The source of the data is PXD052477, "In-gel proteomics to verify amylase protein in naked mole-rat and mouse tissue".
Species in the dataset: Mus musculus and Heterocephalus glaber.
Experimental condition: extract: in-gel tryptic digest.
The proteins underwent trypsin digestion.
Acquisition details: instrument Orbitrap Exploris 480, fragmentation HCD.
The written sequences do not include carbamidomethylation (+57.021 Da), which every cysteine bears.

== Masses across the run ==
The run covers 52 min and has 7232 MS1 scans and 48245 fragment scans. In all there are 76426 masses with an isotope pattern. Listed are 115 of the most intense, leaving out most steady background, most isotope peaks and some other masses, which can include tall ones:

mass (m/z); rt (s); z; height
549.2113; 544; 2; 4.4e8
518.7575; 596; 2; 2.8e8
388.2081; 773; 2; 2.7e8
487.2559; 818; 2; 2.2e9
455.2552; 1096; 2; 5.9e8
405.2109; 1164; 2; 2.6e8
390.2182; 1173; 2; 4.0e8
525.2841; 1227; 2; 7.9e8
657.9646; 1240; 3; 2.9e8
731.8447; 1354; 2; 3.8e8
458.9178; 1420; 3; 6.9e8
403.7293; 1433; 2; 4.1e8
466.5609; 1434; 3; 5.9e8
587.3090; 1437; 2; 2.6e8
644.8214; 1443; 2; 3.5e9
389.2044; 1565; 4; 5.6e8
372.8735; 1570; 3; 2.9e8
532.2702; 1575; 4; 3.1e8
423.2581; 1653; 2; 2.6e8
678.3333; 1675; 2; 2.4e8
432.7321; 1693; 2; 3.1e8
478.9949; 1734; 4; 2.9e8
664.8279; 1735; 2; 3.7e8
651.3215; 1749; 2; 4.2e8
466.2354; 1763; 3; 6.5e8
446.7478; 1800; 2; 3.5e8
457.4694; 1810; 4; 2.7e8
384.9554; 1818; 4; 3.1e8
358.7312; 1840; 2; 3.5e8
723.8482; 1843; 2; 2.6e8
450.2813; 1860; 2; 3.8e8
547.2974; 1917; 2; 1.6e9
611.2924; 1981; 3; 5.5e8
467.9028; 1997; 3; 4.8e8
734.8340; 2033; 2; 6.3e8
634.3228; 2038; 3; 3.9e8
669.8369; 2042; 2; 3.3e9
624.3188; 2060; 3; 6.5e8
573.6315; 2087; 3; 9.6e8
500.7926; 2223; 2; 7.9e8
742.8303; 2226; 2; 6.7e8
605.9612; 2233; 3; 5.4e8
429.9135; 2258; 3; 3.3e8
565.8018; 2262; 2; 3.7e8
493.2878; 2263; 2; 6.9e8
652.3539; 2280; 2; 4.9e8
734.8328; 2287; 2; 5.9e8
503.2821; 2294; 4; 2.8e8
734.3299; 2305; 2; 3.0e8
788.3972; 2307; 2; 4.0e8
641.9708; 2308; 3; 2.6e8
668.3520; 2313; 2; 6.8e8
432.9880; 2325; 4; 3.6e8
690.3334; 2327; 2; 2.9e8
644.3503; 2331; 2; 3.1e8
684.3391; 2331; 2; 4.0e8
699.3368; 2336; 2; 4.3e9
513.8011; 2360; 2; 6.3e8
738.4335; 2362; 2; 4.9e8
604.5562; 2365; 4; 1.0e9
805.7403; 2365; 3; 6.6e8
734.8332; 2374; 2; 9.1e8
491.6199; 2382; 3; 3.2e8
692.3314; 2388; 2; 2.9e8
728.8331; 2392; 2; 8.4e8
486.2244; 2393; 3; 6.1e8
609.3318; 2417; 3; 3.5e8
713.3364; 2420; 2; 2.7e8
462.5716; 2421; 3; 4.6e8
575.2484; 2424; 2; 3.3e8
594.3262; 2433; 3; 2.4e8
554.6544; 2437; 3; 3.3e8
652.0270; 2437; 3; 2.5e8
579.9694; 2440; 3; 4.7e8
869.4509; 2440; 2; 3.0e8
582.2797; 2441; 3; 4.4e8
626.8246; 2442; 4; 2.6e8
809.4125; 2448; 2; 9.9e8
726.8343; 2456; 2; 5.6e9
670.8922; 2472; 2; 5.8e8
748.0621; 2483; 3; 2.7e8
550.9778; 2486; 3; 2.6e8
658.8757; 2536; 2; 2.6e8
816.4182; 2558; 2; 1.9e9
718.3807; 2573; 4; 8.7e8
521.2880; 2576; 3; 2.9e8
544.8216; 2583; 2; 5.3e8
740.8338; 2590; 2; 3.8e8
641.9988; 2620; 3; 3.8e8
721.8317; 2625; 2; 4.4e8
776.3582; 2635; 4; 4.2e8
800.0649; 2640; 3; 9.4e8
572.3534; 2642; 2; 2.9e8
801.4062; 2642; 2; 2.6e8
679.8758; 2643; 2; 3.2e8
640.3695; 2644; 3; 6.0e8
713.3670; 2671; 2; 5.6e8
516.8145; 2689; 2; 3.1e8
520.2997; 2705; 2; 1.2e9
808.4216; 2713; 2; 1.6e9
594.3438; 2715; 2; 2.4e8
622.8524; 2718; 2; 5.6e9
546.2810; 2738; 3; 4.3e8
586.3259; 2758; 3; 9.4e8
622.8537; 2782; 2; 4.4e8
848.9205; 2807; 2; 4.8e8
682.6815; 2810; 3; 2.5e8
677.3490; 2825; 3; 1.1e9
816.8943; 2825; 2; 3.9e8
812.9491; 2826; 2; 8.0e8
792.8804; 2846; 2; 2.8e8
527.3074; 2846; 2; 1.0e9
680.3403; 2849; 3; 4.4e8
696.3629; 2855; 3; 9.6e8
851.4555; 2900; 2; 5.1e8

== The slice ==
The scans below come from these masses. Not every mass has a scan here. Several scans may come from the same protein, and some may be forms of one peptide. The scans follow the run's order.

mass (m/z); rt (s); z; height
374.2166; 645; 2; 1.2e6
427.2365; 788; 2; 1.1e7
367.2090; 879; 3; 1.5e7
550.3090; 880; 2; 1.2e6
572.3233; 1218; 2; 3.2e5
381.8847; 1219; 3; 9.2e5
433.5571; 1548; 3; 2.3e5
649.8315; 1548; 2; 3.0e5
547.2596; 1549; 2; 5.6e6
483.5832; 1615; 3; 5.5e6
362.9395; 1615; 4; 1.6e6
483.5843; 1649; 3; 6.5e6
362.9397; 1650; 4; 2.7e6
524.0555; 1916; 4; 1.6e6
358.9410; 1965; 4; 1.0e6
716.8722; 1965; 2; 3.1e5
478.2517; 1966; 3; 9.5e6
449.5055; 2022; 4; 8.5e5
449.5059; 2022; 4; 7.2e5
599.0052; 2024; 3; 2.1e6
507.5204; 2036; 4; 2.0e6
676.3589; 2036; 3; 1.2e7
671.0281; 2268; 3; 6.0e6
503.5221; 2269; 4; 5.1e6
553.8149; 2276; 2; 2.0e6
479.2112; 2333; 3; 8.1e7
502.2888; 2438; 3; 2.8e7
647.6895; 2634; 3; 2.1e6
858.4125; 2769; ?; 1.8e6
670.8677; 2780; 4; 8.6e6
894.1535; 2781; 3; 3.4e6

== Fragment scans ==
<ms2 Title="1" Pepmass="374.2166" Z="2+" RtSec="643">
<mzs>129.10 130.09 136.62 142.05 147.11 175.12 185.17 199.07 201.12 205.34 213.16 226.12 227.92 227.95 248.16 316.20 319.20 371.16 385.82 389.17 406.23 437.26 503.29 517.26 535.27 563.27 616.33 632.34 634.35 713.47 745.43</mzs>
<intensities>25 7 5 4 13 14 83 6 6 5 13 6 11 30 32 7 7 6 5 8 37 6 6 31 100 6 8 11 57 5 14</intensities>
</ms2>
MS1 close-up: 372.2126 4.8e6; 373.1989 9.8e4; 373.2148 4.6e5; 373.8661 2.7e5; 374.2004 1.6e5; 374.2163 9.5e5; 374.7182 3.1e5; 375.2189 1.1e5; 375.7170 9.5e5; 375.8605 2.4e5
Peptide call: LVESATK
Match probability: 0.99
What each peak is: y_1 147.11 | y_2 248.16 | y_3 319.20 | y_4 406.23 | y_5 535.27 | y_6 634.35 | b_2 213.16 | y_1-18 129.10 | y_1-17 130.09 | y_5-18 517.26 | y_6-18 616.33 | a_2 185.17 | int ESAT 389.17

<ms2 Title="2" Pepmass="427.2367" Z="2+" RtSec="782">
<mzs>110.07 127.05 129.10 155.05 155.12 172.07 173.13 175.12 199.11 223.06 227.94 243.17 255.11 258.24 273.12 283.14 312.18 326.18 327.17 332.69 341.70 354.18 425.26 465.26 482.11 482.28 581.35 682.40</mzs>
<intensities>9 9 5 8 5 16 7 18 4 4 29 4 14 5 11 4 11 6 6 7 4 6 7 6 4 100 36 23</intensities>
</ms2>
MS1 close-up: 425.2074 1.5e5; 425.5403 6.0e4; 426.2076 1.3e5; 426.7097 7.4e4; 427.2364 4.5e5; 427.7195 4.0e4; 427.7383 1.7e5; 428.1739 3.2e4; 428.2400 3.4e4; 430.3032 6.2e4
Peptide call: GNTVGLHR
Match probability: 0.99
What each peak is: y_1 175.12 | y_2 312.18 | y_3 425.26 | y_4 482.28 | y_5 581.35 | y_6 682.40 | y_6^2 341.70 | b_2 172.07 | b_3 273.12 | y_4-17 465.26 | y_6-18^2 332.69 | b_2-17 155.05 | b_3-18 255.11 | b_4-18 354.18 | Imm-H 110.07

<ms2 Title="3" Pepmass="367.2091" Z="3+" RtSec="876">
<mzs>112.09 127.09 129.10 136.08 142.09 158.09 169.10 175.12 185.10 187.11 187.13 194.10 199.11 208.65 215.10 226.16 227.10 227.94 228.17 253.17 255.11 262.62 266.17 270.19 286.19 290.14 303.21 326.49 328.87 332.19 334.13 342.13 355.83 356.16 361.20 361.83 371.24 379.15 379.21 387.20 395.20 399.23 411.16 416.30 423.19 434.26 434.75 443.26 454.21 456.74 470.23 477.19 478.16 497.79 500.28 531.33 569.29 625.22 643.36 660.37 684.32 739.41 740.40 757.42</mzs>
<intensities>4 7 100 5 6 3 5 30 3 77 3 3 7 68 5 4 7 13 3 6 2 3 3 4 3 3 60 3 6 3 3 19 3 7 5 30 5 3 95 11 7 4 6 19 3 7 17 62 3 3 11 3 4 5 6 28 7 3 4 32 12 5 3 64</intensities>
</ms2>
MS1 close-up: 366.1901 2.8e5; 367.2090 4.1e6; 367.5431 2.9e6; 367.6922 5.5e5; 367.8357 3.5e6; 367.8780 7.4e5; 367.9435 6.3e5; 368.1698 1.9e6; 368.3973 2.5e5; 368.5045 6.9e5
Peptide call: DVKPEDIKR
Match probability: 0.99
What each peak is: y_1 175.12 | y_2 303.21 | y_3 416.30 | y_3^2 208.65 | y_4 531.33 | y_4^2 266.17 | y_5 660.37 | y_6 757.42 | y_6^2 379.21 | y_7^2 443.26 | y_8^3 328.87 | b_2 215.10 | b_5 569.29 | b_6 684.32 | y_1-17 158.09 | y_2-17 286.19 | y_6-18 739.41 | y_7-18^2 434.26 | y_7-17^2 434.75 | a_2 187.11 | precursor-18^3 361.20 | int PE-28 199.11 | int KP 226.16 | int PE 227.10 | int VK 228.17 | int PED 342.13 | int KPED 470.23 | Imm-R-17 112.09

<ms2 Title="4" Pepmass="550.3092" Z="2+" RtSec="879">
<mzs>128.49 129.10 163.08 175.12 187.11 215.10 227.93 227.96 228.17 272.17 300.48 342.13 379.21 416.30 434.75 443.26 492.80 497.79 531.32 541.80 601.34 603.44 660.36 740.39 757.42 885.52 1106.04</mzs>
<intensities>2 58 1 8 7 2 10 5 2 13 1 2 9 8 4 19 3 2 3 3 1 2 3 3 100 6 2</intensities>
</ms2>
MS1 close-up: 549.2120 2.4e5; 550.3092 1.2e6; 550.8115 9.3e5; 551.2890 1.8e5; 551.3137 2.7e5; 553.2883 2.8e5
Same neutral mass as scan 3, in a different charge state and at about the same time. The peaks in common include that scan's b_2, y_1, y_3, y_4, y_5, y_6, y_6^2 and y_7^2.
Peptide call: DVKPEDIKR
Match probability: 0.99
What each peak is: y_1 175.12 | y_3 416.30 | y_4 531.32 | y_5 660.36 | y_6 757.42 | y_6^2 379.21 | y_7 885.52 | y_7^2 443.26 | y_8^2 492.80 | b_2 215.10 | y_6-17 740.39 | y_7-17^2 434.75 | a_2 187.11 | precursor-17^2 541.80 | int VK 228.17 | int PED 342.13

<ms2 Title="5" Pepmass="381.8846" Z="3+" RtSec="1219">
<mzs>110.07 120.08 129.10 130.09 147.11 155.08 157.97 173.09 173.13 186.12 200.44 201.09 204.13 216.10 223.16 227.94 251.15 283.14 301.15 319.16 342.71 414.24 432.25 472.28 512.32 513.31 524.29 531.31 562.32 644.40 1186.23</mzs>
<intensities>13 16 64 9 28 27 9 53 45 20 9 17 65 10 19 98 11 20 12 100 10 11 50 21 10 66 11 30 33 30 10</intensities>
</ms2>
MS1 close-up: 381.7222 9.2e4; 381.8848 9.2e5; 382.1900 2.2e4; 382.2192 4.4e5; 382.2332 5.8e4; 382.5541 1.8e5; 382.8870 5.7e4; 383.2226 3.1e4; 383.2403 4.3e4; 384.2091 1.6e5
Peptide call: AENGKLVIN(deam)GK
Match probability: 0.99
What each peak is: y_1 147.11 | y_2 204.13 | y_3 319.16 | y_4 432.25 | y_5 531.31 | y_6 644.40 | y_9^2 472.28 | b_2 201.09 | y_1-18 129.10 | y_1-17 130.09 | y_2-18 186.12 | y_4-18 414.24 | a_2 173.09

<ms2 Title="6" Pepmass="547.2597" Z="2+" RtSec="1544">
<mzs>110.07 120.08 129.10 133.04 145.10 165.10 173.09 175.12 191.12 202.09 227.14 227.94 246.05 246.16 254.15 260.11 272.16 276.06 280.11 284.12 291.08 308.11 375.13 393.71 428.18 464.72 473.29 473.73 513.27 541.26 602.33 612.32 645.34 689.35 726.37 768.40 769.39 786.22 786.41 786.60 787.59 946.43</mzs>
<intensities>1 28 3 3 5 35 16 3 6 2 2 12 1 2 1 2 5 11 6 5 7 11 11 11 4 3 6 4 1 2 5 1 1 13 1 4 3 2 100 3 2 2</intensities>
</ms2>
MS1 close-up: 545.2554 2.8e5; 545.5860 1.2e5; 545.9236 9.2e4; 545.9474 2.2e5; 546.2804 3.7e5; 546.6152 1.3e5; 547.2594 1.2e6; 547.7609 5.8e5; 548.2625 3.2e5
Peptide call: FCPSENIAR
Match probability: 0.99
What each peak is: y_1 175.12 | y_2 246.16 | y_4 473.29 | y_5 602.33 | y_6 689.35 | y_7 786.41 | y_7^2 393.71 | y_8 946.43 | y_8^2 473.73 | b_2 308.11 | y_7-18 768.40 | y_7-17 769.39 | y_8-18^2 464.72 | a_2 280.11 | int PSEN 428.18 | int PSENI 541.26 | Imm-F 120.08 | Imm-C(cam) 133.04

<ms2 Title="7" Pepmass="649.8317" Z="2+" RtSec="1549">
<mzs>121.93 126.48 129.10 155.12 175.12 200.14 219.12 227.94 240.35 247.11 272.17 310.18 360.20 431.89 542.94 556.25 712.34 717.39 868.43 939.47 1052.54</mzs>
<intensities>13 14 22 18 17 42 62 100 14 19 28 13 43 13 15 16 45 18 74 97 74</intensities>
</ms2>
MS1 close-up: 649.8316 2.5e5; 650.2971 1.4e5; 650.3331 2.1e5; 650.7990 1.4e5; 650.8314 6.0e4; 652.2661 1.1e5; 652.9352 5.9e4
Peptide call: M(ox)VLAGVGVEHDR
Match probability: 0.99
What each peak is: y_1 175.12 | y_4 556.25 | y_6 712.34 | y_8 868.43 | y_9 939.47 | y_10 1052.54 | b_2 247.11 | b_3 360.20 | a_2 219.12

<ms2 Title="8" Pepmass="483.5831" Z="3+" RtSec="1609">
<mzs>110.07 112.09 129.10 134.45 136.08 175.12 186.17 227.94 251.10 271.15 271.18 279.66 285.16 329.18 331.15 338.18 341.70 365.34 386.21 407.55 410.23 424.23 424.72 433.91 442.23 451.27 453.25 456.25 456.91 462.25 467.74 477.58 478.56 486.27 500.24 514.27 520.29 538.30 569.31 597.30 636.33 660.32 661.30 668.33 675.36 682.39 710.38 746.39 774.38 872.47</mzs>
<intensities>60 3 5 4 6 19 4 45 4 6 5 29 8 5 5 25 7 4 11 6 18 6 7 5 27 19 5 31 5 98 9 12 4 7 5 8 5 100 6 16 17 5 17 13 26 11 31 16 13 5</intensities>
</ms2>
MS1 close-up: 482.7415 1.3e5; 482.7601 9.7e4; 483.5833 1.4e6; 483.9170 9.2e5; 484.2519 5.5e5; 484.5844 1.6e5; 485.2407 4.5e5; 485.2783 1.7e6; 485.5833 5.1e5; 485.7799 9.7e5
Peptide call: IDREM(ox)LHSYLR
Match probability: 0.99
What each peak is: y_1 175.12 | y_3 451.27 | y_4 538.30 | y_5 675.36 | y_5^2 338.18 | y_9^3 407.55 | y_10^2 668.33 | b_4 514.27 | b_5 661.30 | b_5^2 331.15 | b_6 774.38 | y_2-17 271.18 | y_4-18 520.29 | y_5-18^2 329.18 | y_6-17^2 386.21 | y_10-64^2 636.33 | b_5-64 597.30 | b_6-64 710.38 | a_4 486.27 | a_6 746.39 | precursor-64^3 462.25 | precursor-18^3 477.58 | int SY 251.10 | Imm-H 110.07 | Imm-R-17 112.09 | Imm-Y 136.08

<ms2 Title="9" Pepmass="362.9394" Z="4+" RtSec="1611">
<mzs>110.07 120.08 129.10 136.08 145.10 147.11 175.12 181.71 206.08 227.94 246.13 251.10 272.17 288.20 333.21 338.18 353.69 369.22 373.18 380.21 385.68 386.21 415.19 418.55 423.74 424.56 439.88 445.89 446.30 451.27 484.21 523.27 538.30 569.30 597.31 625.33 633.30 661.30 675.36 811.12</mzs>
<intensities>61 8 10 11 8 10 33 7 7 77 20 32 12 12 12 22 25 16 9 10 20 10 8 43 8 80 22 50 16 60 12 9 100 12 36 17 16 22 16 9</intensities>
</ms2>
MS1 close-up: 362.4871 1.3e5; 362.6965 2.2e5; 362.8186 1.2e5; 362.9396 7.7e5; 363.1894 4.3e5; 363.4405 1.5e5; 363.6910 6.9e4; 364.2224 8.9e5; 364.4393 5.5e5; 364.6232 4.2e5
The same neutral mass as scan 8, in a different charge state and at about the same time. The peaks in common include that scan's b_5, y_1, y_3, y_4, y_5 and y_5^2.
Peptide call: IDREM(ox)LHSYLR
Match probability: 0.99
What each peak is: y_1 175.12 | y_2 288.20 | y_3 451.27 | y_4 538.30 | y_5 675.36 | y_5^2 338.18 | y_10^3 445.89 | b_5 661.30 | y_6-17^2 386.21 | a_5 633.30 | int SY 251.10 | Imm-H 110.07 | Imm-Y 136.08

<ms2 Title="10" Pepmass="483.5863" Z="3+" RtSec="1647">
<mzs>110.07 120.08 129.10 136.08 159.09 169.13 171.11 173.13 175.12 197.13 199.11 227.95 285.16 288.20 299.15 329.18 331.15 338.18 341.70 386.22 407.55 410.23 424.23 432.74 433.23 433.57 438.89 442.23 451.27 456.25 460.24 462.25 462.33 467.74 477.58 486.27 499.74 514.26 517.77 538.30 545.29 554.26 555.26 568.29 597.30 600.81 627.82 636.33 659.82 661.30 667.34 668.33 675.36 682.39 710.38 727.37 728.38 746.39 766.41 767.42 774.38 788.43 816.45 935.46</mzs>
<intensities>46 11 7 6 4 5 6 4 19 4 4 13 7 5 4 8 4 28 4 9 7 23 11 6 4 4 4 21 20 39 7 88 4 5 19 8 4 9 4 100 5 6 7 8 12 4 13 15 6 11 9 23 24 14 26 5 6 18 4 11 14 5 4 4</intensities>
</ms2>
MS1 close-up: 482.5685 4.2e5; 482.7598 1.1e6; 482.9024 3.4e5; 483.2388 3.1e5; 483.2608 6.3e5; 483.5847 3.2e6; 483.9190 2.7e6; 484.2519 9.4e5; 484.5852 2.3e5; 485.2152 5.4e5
Same neutral mass as scan 9, at another charge. Recurring here: that scan's b_5, y_1, y_2, y_3, y_4, y_5 and y_5^2.
Peptide call: IDREM(ox)LHSYLR
Match probability: 0.90
What each peak is: y_1 175.12 | y_2 288.20 | y_3 451.27 | y_4 538.30 | y_5 675.36 | y_5^2 338.18 | y_6 788.43 | y_9^3 407.55 | y_10^2 668.33 | b_4 514.26 | b_5 661.30 | b_5^2 331.15 | b_6 774.38 | b_8^2 499.74 | y_5-18^2 329.18 | y_6-17^2 386.22 | y_10-64^2 636.33 | y_10-17^2 659.82 | b_5-64 597.30 | b_6-64 710.38 | a_4 486.27 | a_6 746.39 | precursor-64^3 462.25 | precursor-18^3 477.58 | Imm-H 110.07 | Imm-Y 136.08

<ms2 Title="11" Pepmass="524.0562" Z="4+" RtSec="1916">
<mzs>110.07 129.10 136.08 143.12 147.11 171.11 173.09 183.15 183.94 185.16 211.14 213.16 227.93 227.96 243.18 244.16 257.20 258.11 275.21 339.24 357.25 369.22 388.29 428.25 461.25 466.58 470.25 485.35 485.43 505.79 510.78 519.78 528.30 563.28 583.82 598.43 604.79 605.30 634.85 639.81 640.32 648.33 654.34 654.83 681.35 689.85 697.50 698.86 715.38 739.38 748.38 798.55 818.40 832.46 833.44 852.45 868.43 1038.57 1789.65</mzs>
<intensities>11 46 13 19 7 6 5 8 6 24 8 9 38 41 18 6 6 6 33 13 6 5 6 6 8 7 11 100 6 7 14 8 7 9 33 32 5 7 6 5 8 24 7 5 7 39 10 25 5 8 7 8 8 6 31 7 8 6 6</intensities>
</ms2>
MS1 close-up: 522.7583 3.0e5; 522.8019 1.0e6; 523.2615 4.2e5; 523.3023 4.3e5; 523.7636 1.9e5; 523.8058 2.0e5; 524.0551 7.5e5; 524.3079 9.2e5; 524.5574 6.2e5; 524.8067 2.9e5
Peptide call: AVKESSIHSVQETVLPIKK
Match probability: 0.99
What each peak is: y_1 147.11 | y_2 275.21 | y_3 388.29 | y_4 485.35 | y_4^2 243.18 | y_5 598.43 | y_6 697.50 | y_7 798.55 | b_2 171.11 | b_4 428.25 | b_8 852.45 | b_9^2 470.25 | b_10 1038.57 | b_10^2 519.78 | b_11^2 583.82 | b_12^2 648.33 | b_13^2 698.86 | y_1-18 129.10 | y_2-18 257.20 | b_9-18^2 461.25 | b_10-18^2 510.78 | b_12-17^2 639.81 | b_13-18^2 689.85 | b_14-18^2 739.38 | a_2 143.12 | int LP-28 183.15 | int VL-28 185.16 | int LP 211.14 | int VL 213.16 | int QE 258.11 | int PIK 339.24 | Imm-H 110.07

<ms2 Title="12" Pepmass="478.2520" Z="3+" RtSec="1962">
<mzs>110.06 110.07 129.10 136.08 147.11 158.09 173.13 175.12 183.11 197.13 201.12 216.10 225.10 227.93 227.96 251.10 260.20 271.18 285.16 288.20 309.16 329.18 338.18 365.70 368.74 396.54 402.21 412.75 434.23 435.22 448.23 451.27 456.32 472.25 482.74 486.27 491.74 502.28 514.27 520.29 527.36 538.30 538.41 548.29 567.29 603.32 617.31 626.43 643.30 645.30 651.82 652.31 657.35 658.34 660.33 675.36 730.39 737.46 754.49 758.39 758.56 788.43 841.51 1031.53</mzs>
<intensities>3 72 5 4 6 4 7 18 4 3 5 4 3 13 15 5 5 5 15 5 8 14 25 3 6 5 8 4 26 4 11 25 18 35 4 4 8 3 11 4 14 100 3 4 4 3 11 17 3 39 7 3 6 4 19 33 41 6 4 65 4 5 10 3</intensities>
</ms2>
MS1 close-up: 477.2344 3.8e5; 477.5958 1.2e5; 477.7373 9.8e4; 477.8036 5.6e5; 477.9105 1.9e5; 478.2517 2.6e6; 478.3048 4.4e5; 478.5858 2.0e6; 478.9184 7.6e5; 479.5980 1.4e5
Relative to scan 8, this peptide measures about 15.99 Da lighter. The peaks in common include that scan's b_4, y_1, y_3, y_4, y_5 and y_5^2. Shifted by that mass, divided by the ion's charge: that scan's b_5 to 645.30, b_6 to 758.39, y_9^3 to 402.21, y_10^2 to 660.33.
Peptide call: IDREMLHSYLR
Match probability: 0.99
What each peak is: y_1 175.12 | y_2 288.20 | y_3 451.27 | y_4 538.30 | y_5 675.36 | y_5^2 338.18 | y_6 788.43 | y_9^3 402.21 | y_10^2 660.33 | b_4 514.27 | b_5 645.30 | b_6 758.39 | b_7^2 448.23 | b_8^2 491.74 | y_1-17 158.09 | y_2-17 271.18 | y_4-18 520.29 | y_5-18 657.35 | y_5-17 658.34 | y_5-18^2 329.18 | y_10-17^2 651.82 | b_8-18^2 482.74 | a_2 201.12 | a_4 486.27 | a_5 617.31 | a_6 730.39 | precursor-18^3 472.25 | int HS 225.10 | int SY 251.10 | Imm-H 110.07 | Imm-Y 136.08

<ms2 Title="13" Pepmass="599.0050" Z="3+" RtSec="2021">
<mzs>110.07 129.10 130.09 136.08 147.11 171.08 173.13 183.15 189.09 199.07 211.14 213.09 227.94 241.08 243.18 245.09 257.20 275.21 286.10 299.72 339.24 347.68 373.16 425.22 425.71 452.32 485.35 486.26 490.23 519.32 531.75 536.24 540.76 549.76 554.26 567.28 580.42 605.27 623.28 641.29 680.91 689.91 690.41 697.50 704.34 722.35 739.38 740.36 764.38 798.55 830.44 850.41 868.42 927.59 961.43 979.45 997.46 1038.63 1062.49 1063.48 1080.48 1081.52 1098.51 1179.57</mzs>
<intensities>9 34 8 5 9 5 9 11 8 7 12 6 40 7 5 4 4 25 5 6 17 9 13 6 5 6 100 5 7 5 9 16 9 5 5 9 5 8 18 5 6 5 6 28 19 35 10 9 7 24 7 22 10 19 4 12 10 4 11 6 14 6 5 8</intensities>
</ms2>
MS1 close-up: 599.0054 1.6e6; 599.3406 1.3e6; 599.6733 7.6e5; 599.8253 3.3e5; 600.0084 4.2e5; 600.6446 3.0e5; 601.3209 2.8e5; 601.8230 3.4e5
Relative to scan 11, the neutral mass is about 298.20 Da lighter. Shared peaks include that scan's y_1, y_2, y_4, y_4^2, y_6 and y_7. Shifted by that mass, divided by the ion's charge: that scan's b_8 to 554.26 (b_5 here), b_10 to 740.36 (b_7 here), b_13^2 to 549.76 (b_10^2 here).
Peptide call: ESSIHSVQETVLPIKK
Match probability: 0.99
What each peak is: y_1 147.11 | y_2 275.21 | y_4 485.35 | y_4^2 243.18 | y_5^2 299.72 | y_6 697.50 | y_7 798.55 | y_8 927.59 | y_12^2 689.91 | b_5 554.26 | b_6 641.29 | b_7 740.36 | b_8 868.42 | b_9 997.46 | b_10 1098.51 | b_10^2 549.76 | y_1-18 129.10 | y_1-17 130.09 | y_2-18 257.20 | y_9-17 1038.63 | y_9-18^2 519.32 | y_12-18^2 680.91 | b_2-18 199.07 | b_3-18 286.10 | b_5-18 536.24 | b_6-18 623.28 | b_7-18 722.35 | b_8-18 850.41 | b_8-18^2 425.71 | b_9-18 979.45 | b_9-18^2 490.23 | b_10-18^2 540.76 | b_11-18 1179.57 | a_2 189.09 | int LP-28 183.15 | int LP 211.14 | int PIK 339.24 | int SSIH 425.22 | int LPIK 452.32 | Imm-H 110.07 | y_12^2 isotope 690.41

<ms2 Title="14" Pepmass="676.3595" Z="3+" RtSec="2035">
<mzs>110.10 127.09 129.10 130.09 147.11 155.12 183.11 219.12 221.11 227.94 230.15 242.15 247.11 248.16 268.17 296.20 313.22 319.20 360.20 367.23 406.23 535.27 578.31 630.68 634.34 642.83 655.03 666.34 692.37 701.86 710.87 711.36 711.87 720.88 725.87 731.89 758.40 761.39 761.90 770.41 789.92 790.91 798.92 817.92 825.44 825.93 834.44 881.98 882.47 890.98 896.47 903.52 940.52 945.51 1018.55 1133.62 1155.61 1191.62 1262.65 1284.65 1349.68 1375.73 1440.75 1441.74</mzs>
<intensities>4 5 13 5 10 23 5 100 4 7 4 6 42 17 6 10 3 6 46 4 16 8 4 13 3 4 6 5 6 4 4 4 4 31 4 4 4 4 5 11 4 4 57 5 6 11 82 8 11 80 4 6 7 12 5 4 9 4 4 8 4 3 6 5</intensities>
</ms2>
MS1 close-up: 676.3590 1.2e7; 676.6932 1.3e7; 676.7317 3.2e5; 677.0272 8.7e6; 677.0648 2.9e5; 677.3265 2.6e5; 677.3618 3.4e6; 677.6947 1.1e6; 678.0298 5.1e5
Compared with scan 7, this peptide measures about 728.41 Da heavier. Recurring here: scan 7's b_2 and b_3. Moved by the same mass: scan 7's y_1 to 903.52 (y_8 here), y_4 to 1284.65 (y_11 here), y_6 to 1440.75 (y_13 here).
Peptide call: M(ox)VLAGVGVEHDRLVESATK
Match probability: 0.99
What each peak is: y_1 147.11 | y_2 248.16 | y_3 319.20 | y_4 406.23 | y_5 535.27 | y_6 634.34 | y_8 903.52 | y_9 1018.55 | y_10 1155.61 | y_10^2 578.31 | y_11 1284.65 | y_11^2 642.83 | y_12^2 692.37 | y_13 1440.75 | y_13^2 720.88 | y_14^2 770.41 | y_15^2 798.92 | y_16^2 834.44 | y_17^2 890.98 | y_18^2 940.52 | b_2 247.11 | b_3 360.20 | y_1-18 129.10 | y_1-17 130.09 | y_2-18 230.15 | y_13-18^2 711.87 | y_14-17^2 761.90 | y_15-18^2 789.92 | y_16-18^2 825.44 | y_16-17^2 825.93 | y_17-18^2 881.98 | y_17-17^2 882.47 | b_2-64 183.11 | b_3-64 296.20 | b_4-64 367.23 | b_10-64 945.51 | b_13-18 1375.73 | a_2 219.12 | precursor-64^3 655.03 | int LAG 242.15

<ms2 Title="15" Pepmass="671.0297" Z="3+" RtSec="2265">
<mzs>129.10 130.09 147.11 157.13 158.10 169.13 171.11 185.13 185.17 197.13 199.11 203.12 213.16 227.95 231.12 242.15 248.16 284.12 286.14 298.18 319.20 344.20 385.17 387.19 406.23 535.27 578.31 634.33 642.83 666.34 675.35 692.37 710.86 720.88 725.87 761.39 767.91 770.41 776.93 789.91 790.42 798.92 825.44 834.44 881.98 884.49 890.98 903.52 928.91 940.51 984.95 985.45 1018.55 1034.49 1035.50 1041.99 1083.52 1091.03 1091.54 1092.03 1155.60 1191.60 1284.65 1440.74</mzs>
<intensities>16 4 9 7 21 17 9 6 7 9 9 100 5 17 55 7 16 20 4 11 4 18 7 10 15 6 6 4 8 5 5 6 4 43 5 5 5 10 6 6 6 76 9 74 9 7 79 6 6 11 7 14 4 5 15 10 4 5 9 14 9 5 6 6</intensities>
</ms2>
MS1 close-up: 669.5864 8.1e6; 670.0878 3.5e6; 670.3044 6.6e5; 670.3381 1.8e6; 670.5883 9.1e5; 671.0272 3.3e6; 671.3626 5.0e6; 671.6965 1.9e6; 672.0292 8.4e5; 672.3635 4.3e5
Relative to scan 14, this peptide measures about 15.99 Da lighter. Recurring here: scan 14's y_12^2, y_13, y_13^2, y_14^2, y_15^2, y_16^2, y_17^2 and y_18^2. Shifted by that mass: scan 14's b_2 to 231.12, b_3 to 344.20.
Peptide call: MVLAGVGVEHDRLVESATK
Match probability: 0.99
What each peak is: y_1 147.11 | y_2 248.16 | y_3 319.20 | y_4 406.23 | y_5 535.27 | y_8 903.52 | y_9 1018.55 | y_10 1155.60 | y_10^2 578.31 | y_11 1284.65 | y_11^2 642.83 | y_12^2 692.37 | y_13 1440.74 | y_13^2 720.88 | y_14^2 770.41 | y_15^2 798.92 | y_16^2 834.44 | y_17^2 890.98 | y_18^2 940.51 | b_2 231.12 | b_3 344.20 | y_1-18 129.10 | y_1-17 130.09 | y_15-18^2 789.91 | y_15-17^2 790.42 | y_16-18^2 825.44 | y_17-18^2 881.98 | a_2 203.12 | int LA-28 157.13 | int LA 185.13 | int VL-28 185.17 | int VL 213.16 | int LAG 242.15 | int GVE 286.14 | int VESA 387.19

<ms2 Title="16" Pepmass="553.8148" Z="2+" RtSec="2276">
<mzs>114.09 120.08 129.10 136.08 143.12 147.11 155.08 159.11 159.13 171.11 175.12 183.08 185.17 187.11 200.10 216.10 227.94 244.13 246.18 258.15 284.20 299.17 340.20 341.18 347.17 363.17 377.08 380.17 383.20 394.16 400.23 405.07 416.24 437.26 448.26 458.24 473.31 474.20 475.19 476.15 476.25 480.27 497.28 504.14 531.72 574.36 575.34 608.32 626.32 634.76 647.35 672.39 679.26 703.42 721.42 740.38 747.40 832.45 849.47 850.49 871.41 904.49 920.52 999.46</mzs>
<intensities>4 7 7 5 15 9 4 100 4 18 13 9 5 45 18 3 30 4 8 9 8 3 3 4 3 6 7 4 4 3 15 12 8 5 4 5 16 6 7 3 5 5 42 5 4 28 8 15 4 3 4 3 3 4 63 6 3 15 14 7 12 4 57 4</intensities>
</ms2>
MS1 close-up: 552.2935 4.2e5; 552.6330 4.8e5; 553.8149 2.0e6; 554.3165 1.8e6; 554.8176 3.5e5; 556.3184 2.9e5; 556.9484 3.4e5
Peptide call: SVAQFTGGIVK
Match probability: 0.99
What each peak is: y_1 147.11 | y_2 246.18 | y_5 473.31 | y_6 574.36 | y_7 721.42 | y_9 920.52 | b_2 187.11 | b_3 258.15 | y_1-18 129.10 | y_7-18 703.42 | y_8-17 832.45 | y_8-18^2 416.24 | a_2 159.11 | int VA-28 143.12 | int VA 171.11 | int AQ 200.10 | int TGG 216.10 | int VAQ 299.17 | int AQF 347.17 | int FTGG 363.17 | Imm-F 120.08

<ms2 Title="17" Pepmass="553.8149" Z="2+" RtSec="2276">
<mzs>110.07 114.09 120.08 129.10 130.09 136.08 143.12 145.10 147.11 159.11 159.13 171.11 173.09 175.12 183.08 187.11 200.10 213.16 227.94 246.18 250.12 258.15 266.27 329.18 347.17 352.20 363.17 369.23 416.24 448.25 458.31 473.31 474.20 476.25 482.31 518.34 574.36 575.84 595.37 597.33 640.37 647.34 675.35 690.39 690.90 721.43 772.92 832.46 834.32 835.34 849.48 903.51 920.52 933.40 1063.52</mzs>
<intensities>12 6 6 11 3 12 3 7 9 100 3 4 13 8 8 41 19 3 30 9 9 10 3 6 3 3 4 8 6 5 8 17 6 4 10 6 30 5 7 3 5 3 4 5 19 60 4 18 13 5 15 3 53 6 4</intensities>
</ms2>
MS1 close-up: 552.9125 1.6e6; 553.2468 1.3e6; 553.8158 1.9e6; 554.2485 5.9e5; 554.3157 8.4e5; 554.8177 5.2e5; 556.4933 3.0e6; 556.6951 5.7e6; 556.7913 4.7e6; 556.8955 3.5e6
The same precursor as scan 16 and at about the same time. Shared peaks include that scan's b_2, b_3, y_1, y_2, y_5, y_6, y_7 and y_9.
Peptide call: SVAQFTGGIVK
Match probability: 0.99
What each peak is: y_1 147.11 | y_2 246.18 | y_5 473.31 | y_6 574.36 | y_7 721.43 | y_8 849.48 | y_9 920.52 | b_2 187.11 | b_3 258.15 | y_1-18 129.10 | y_1-17 130.09 | y_8-17 832.46 | y_8-18^2 416.24 | a_2 159.11 | int VA-28 143.12 | int VA 171.11 | int AQ 200.10 | int IV 213.16 | int TGGI 329.18 | int AQF 347.17 | int FTGG 363.17 | Imm-F 120.08

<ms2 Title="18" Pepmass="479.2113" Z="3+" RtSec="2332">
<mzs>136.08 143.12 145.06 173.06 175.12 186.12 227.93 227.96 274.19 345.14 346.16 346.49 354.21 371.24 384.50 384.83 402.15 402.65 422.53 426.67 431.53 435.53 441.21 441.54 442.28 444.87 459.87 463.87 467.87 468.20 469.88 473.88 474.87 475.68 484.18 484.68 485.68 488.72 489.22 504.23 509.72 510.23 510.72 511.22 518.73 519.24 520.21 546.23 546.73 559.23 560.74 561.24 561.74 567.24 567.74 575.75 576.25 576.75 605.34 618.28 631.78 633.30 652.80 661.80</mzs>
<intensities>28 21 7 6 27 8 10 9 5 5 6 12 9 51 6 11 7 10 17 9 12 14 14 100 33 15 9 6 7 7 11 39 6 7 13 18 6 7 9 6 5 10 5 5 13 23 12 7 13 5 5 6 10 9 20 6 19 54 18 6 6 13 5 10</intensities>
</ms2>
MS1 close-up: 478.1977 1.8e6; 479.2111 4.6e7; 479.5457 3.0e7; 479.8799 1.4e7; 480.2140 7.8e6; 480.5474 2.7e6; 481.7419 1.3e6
Peptide call: no confident match

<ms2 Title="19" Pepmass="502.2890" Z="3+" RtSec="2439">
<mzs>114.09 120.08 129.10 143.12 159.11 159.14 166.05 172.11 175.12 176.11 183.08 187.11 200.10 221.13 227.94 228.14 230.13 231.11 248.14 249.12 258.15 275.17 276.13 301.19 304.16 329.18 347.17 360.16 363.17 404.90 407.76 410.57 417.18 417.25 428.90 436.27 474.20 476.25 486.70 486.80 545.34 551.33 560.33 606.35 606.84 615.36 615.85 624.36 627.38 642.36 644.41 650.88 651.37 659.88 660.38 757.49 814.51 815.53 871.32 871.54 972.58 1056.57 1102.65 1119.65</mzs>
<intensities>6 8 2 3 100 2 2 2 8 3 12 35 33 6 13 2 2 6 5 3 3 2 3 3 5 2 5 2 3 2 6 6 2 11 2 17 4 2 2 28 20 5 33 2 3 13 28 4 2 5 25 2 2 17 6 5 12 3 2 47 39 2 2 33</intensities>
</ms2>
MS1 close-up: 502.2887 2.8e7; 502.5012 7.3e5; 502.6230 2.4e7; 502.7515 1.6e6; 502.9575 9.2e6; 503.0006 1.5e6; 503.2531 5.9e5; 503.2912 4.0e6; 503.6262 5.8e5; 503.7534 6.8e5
Against scan 17, the neutral mass is about 398.23 Da heavier. Recurring here: that scan's b_2 and b_3. Moved by the same mass: that scan's y_1 to 545.34 (y_4 here), y_2 to 644.41 (y_5 here), y_5 to 871.54 (y_8 here), y_6 to 972.58 (y_9 here), y_7 to 1119.65 (y_10 here).
Peptide call: SVAQFTGGIVKLER
Match probability: 0.99
What each peak is: y_1 175.12 | y_2 304.16 | y_3 417.25 | y_4 545.34 | y_5 644.41 | y_6 757.49 | y_7 814.51 | y_7^2 407.76 | y_8 871.54 | y_8^2 436.27 | y_9 972.58 | y_9^2 486.80 | y_10 1119.65 | y_10^2 560.33 | y_11^2 624.36 | y_12^2 659.88 | b_2 187.11 | b_3 258.15 | y_10-18^2 551.33 | y_11-18^2 615.36 | y_11-17^2 615.85 | y_12-18^2 650.88 | y_12-17^2 651.37 | a_2 159.11 | int AQ-28 172.11 | int AQ 200.10 | int FT-28 221.13 | int GGI 228.14 | int FT-18 231.11 | int QF-28 248.14 | int FT 249.12 | int QF 276.13 | int TGGI 329.18 | int AQF 347.17 | int FTGG 363.17 | Imm-F 120.08

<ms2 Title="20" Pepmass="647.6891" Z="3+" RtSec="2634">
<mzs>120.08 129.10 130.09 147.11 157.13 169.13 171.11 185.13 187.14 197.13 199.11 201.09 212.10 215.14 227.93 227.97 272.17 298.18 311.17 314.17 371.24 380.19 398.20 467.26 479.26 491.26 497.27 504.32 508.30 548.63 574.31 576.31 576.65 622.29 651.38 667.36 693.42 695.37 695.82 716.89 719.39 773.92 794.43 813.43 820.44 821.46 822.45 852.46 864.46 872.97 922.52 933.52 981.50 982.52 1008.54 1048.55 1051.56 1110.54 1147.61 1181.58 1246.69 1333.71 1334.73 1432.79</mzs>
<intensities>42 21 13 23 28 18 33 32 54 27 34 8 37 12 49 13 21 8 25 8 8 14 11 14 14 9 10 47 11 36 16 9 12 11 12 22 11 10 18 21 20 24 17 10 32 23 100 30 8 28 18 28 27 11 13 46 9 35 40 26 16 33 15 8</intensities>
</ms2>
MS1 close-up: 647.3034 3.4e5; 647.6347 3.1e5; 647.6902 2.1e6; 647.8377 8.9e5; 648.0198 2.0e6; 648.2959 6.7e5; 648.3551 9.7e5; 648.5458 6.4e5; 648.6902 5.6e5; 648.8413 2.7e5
Peptide call: VPTPNVSVVDLTCR(me)LEK
Match probability: 0.55
Next best: VPTPNVSVVDLTCRLE(me)K (confidence 0.30)
The peaks do not settle the modification site.
What each peak is, assuming the first: y_1 147.11 | y_5 719.39 | y_6 820.44 | y_7 933.52 | y_7^2 467.26 | y_8 1048.55 | y_9 1147.61 | y_9^2 574.31 | y_10 1246.69 | y_11 1333.71 | y_11^2 667.36 | y_12 1432.79 | y_12^2 716.89 | y_13^2 773.92 | y_14^2 822.45 | y_14^3 548.63 | y_15^2 872.97 | b_2 197.13 | b_3 298.18 | b_7 695.37 | b_8 794.43 | b_10 1008.54 | y_1-18 129.10 | y_1-17 130.09 | y_14-18^2 813.43 | y_15-17^2 864.46 | b_5-18 491.26 | a_2 169.13 | int PT-28 171.11 | int LT-28 187.14 | int PT 199.11 | int PN 212.10 | int LT 215.14 | int PNV 311.17 | int VVD 314.17 | int PNVS 398.20 | int PNVSV 497.27

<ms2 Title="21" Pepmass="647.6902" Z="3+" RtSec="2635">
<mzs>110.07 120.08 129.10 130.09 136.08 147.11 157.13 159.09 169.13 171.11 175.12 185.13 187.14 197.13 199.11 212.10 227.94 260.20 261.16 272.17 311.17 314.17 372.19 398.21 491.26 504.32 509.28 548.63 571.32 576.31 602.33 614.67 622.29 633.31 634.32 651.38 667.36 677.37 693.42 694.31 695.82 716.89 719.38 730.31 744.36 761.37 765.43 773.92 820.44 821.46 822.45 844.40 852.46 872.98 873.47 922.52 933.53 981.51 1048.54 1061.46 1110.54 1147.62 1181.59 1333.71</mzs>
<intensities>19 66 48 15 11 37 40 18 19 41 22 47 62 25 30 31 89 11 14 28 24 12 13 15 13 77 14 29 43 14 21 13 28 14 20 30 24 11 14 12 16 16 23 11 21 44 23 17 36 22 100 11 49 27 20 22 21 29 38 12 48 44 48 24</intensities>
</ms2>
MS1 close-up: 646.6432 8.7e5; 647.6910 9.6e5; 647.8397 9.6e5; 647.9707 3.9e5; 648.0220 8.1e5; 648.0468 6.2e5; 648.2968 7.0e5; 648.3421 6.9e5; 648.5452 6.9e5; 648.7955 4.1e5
Peptide call: VPTPNVSVVDLTCR(me)LEK
Match probability: 0.55
Next best: VPTPNVSVVDLTCRLE(me)K (confidence 0.30)
The peaks do not settle the modification site.
What each peak is, assuming the first: y_1 147.11 | y_5 719.38 | y_6 820.44 | y_7 933.53 | y_8 1048.54 | y_9 1147.62 | y_11 1333.71 | y_11^2 667.36 | y_12^2 716.89 | y_13^2 773.92 | y_14^2 822.45 | y_14^3 548.63 | y_15^2 872.98 | y_16^3 614.67 | b_2 197.13 | b_5 509.28 | y_1-18 129.10 | y_1-17 130.09 | b_5-18 491.26 | b_7-18 677.37 | a_2 169.13 | int PNV 311.17 | int VVD 314.17 | int PNVS 398.21

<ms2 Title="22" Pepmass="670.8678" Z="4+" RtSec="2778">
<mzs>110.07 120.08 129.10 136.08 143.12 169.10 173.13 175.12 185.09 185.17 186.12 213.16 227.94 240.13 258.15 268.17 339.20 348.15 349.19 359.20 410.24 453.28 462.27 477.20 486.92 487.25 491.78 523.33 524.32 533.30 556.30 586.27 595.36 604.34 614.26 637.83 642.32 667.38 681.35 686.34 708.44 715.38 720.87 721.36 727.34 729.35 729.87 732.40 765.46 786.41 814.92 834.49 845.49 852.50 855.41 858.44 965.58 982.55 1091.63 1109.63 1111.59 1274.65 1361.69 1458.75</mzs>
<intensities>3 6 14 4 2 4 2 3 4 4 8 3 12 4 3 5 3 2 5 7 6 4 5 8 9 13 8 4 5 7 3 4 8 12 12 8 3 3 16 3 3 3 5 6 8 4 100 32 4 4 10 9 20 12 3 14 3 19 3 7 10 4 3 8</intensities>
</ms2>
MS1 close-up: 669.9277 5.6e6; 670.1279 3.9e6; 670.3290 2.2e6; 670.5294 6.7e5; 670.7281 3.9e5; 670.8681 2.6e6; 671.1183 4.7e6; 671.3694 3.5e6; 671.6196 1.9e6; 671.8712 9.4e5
Peptide call: GKPAVAALGSLSGLPSYEHIQAALSSR
Match probability: 0.99
What each peak is: y_1 175.12 | y_3 349.19 | y_4 462.27 | y_5 533.30 | y_6 604.34 | y_7 732.40 | y_8 845.49 | y_9 982.55 | y_9^2 491.78 | y_10 1111.59 | y_10^2 556.30 | y_11 1274.65 | y_11^2 637.83 | y_12 1361.69 | y_12^2 681.35 | y_13 1458.75 | y_13^2 729.87 | y_13^3 486.92 | y_14^2 786.41 | y_15^2 814.92 | y_16^2 858.44 | b_2 186.12 | b_5 453.28 | b_6 524.32 | b_7 595.36 | b_8 708.44 | b_9 765.46 | b_10 852.50 | b_11 965.58 | b_13 1109.63 | y_7-17 715.38 | y_13-18^2 720.87 | y_13-17^2 721.36 | b_2-17 169.10 | b_10-18 834.49 | b_13-18 1091.63 | int PS 185.09 | int LGS-18 240.13 | int LGS 258.15 | int PAV 268.17 | int PAVA 339.20 | int PSY 348.15 | int PAVAA 410.24 | int PSYE 477.20 | int PAVAAL 523.33 | int PSYEH 614.26 | int PSYEHI 727.34 | Imm-H 110.07 | Imm-Y 136.08 | y_13^3 isotope 487.25

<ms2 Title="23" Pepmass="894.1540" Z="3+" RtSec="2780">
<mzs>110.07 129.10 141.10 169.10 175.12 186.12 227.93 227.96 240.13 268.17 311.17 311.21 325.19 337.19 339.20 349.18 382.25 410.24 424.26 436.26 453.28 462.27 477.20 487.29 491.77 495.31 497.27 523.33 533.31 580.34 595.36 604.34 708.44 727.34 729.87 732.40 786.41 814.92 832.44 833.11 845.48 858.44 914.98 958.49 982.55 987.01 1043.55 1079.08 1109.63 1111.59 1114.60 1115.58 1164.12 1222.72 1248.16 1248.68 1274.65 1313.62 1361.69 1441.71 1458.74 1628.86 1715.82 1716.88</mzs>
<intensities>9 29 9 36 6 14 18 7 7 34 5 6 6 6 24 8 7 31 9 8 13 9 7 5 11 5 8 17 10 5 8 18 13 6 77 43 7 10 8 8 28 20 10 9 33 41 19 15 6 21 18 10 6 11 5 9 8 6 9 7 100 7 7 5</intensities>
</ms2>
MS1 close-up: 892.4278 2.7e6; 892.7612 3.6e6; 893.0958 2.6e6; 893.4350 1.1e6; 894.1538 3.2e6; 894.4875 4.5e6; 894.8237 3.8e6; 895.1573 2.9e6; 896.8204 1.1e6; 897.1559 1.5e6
Same neutral mass as scan 22, at another charge and at about the same time. Recurring here: that scan's y_10, y_11, y_12, y_13, y_13^2, y_14^2, y_15^2 and y_16^2.
Peptide call: GKPAVAALGSLSGLPSYEHIQAALSSR
Match probability: 0.99
What each peak is: y_1 175.12 | y_3 349.18 | y_4 462.27 | y_5 533.31 | y_6 604.34 | y_7 732.40 | y_8 845.48 | y_9 982.55 | y_9^2 491.77 | y_10 1111.59 | y_11 1274.65 | y_12 1361.69 | y_13 1458.74 | y_13^2 729.87 | y_14^2 786.41 | y_15 1628.86 | y_15^2 814.92 | y_16^2 858.44 | y_17^2 914.98 | y_18^2 958.49 | y_19^2 987.01 | y_20^2 1043.55 | y_21^2 1079.08 | y_22^2 1114.60 | y_23^2 1164.12 | y_25^2 1248.16 | y_25^3 832.44 | b_2 186.12 | b_5 453.28 | b_7 595.36 | b_8 708.44 | b_13 1109.63 | b_14 1222.72 | y_13-17 1441.71 | b_2-17 169.10 | b_4-17 337.19 | b_5-17 436.26 | int PAV 268.17 | int PAVA 339.20 | int PAVAA 410.24 | int PSYE 477.20 | int PAVAAL 523.33 | int PSYEHI 727.34 | Imm-H 110.07

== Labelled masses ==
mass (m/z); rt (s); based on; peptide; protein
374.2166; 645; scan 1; LVESATK; PMPCA
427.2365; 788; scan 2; GNTVGLHR; PMPCA
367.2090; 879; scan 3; DVKPEDIKR; PMPCA
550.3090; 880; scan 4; DVKPEDIKR; PMPCA
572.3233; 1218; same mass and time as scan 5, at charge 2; AENGKLVIN(deam)GK; Gapdh
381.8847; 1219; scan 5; AENGKLVIN(deam)GK; Gapdh
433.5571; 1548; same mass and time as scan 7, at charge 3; M(ox)VLAGVGVEHDR; PMPCA
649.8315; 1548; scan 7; M(ox)VLAGVGVEHDR; PMPCA
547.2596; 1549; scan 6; FCPSENIAR; PMPCA
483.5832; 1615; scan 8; IDREM(ox)LHSYLR; PMPCA
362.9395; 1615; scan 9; IDREM(ox)LHSYLR; PMPCA
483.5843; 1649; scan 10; IDREM(ox)LHSYLR; PMPCA
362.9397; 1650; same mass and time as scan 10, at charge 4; IDREM(ox)LHSYLR; PMPCA
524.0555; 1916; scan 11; AVKESSIHSVQETVLPIKK; Mecp2
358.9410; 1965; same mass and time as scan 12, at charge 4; IDREMLHSYLR; PMPCA
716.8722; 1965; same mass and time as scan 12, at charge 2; IDREMLHSYLR; PMPCA
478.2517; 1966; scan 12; IDREMLHSYLR; PMPCA
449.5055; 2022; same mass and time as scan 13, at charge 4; ESSIHSVQETVLPIKK; Mecp2
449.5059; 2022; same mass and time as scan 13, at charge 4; ESSIHSVQETVLPIKK; Mecp2
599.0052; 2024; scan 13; ESSIHSVQETVLPIKK; Mecp2
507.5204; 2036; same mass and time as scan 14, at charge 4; M(ox)VLAGVGVEHDRLVESATK; PMPCA
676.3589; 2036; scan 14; M(ox)VLAGVGVEHDRLVESATK; PMPCA
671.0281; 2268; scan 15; MVLAGVGVEHDRLVESATK; PMPCA
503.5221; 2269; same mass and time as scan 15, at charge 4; MVLAGVGVEHDRLVESATK; PMPCA
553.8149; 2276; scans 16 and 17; SVAQFTGGIVK; PMPCA
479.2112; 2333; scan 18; unknown; -
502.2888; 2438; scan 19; SVAQFTGGIVKLER; PMPCA
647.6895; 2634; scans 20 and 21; VPTPNVSVVDLTCR(me)LEK (site uncertain); Gapdh
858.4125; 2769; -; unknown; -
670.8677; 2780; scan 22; GKPAVAALGSLSGLPSYEHIQAALSSR; PMPCA
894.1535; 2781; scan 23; GKPAVAALGSLSGLPSYEHIQAALSSR; PMPCA

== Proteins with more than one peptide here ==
- Scans 1, 2, 3, 4, 6, 7, 8, 9, 10, 12, 14, 15, 16, 17, 19, 22 and 23: 10 peptides of Mitochondrial-processing peptidase subunit alpha (PMPCA, A0A0P6JVS7, Heterocephalus glaber). These scans cover residues 215-242, 250-268, 288-301, 470-478 and 486-512 of its 524 residues.
- Scans 5, 20 and 21: 2 peptides of Glyceraldehyde-3-phosphate dehydrogenase (Gapdh, P16858, Mus musculus). These scans cover residues 60-70 and 233-249 of its 333 residues.
- Scans 11 and 13: 2 peptides of Methyl-CpG-binding protein 2 (Mecp2, A0AAX6SES9, Heterocephalus glaber). These scans cover residues 302-320 of its 509 residues.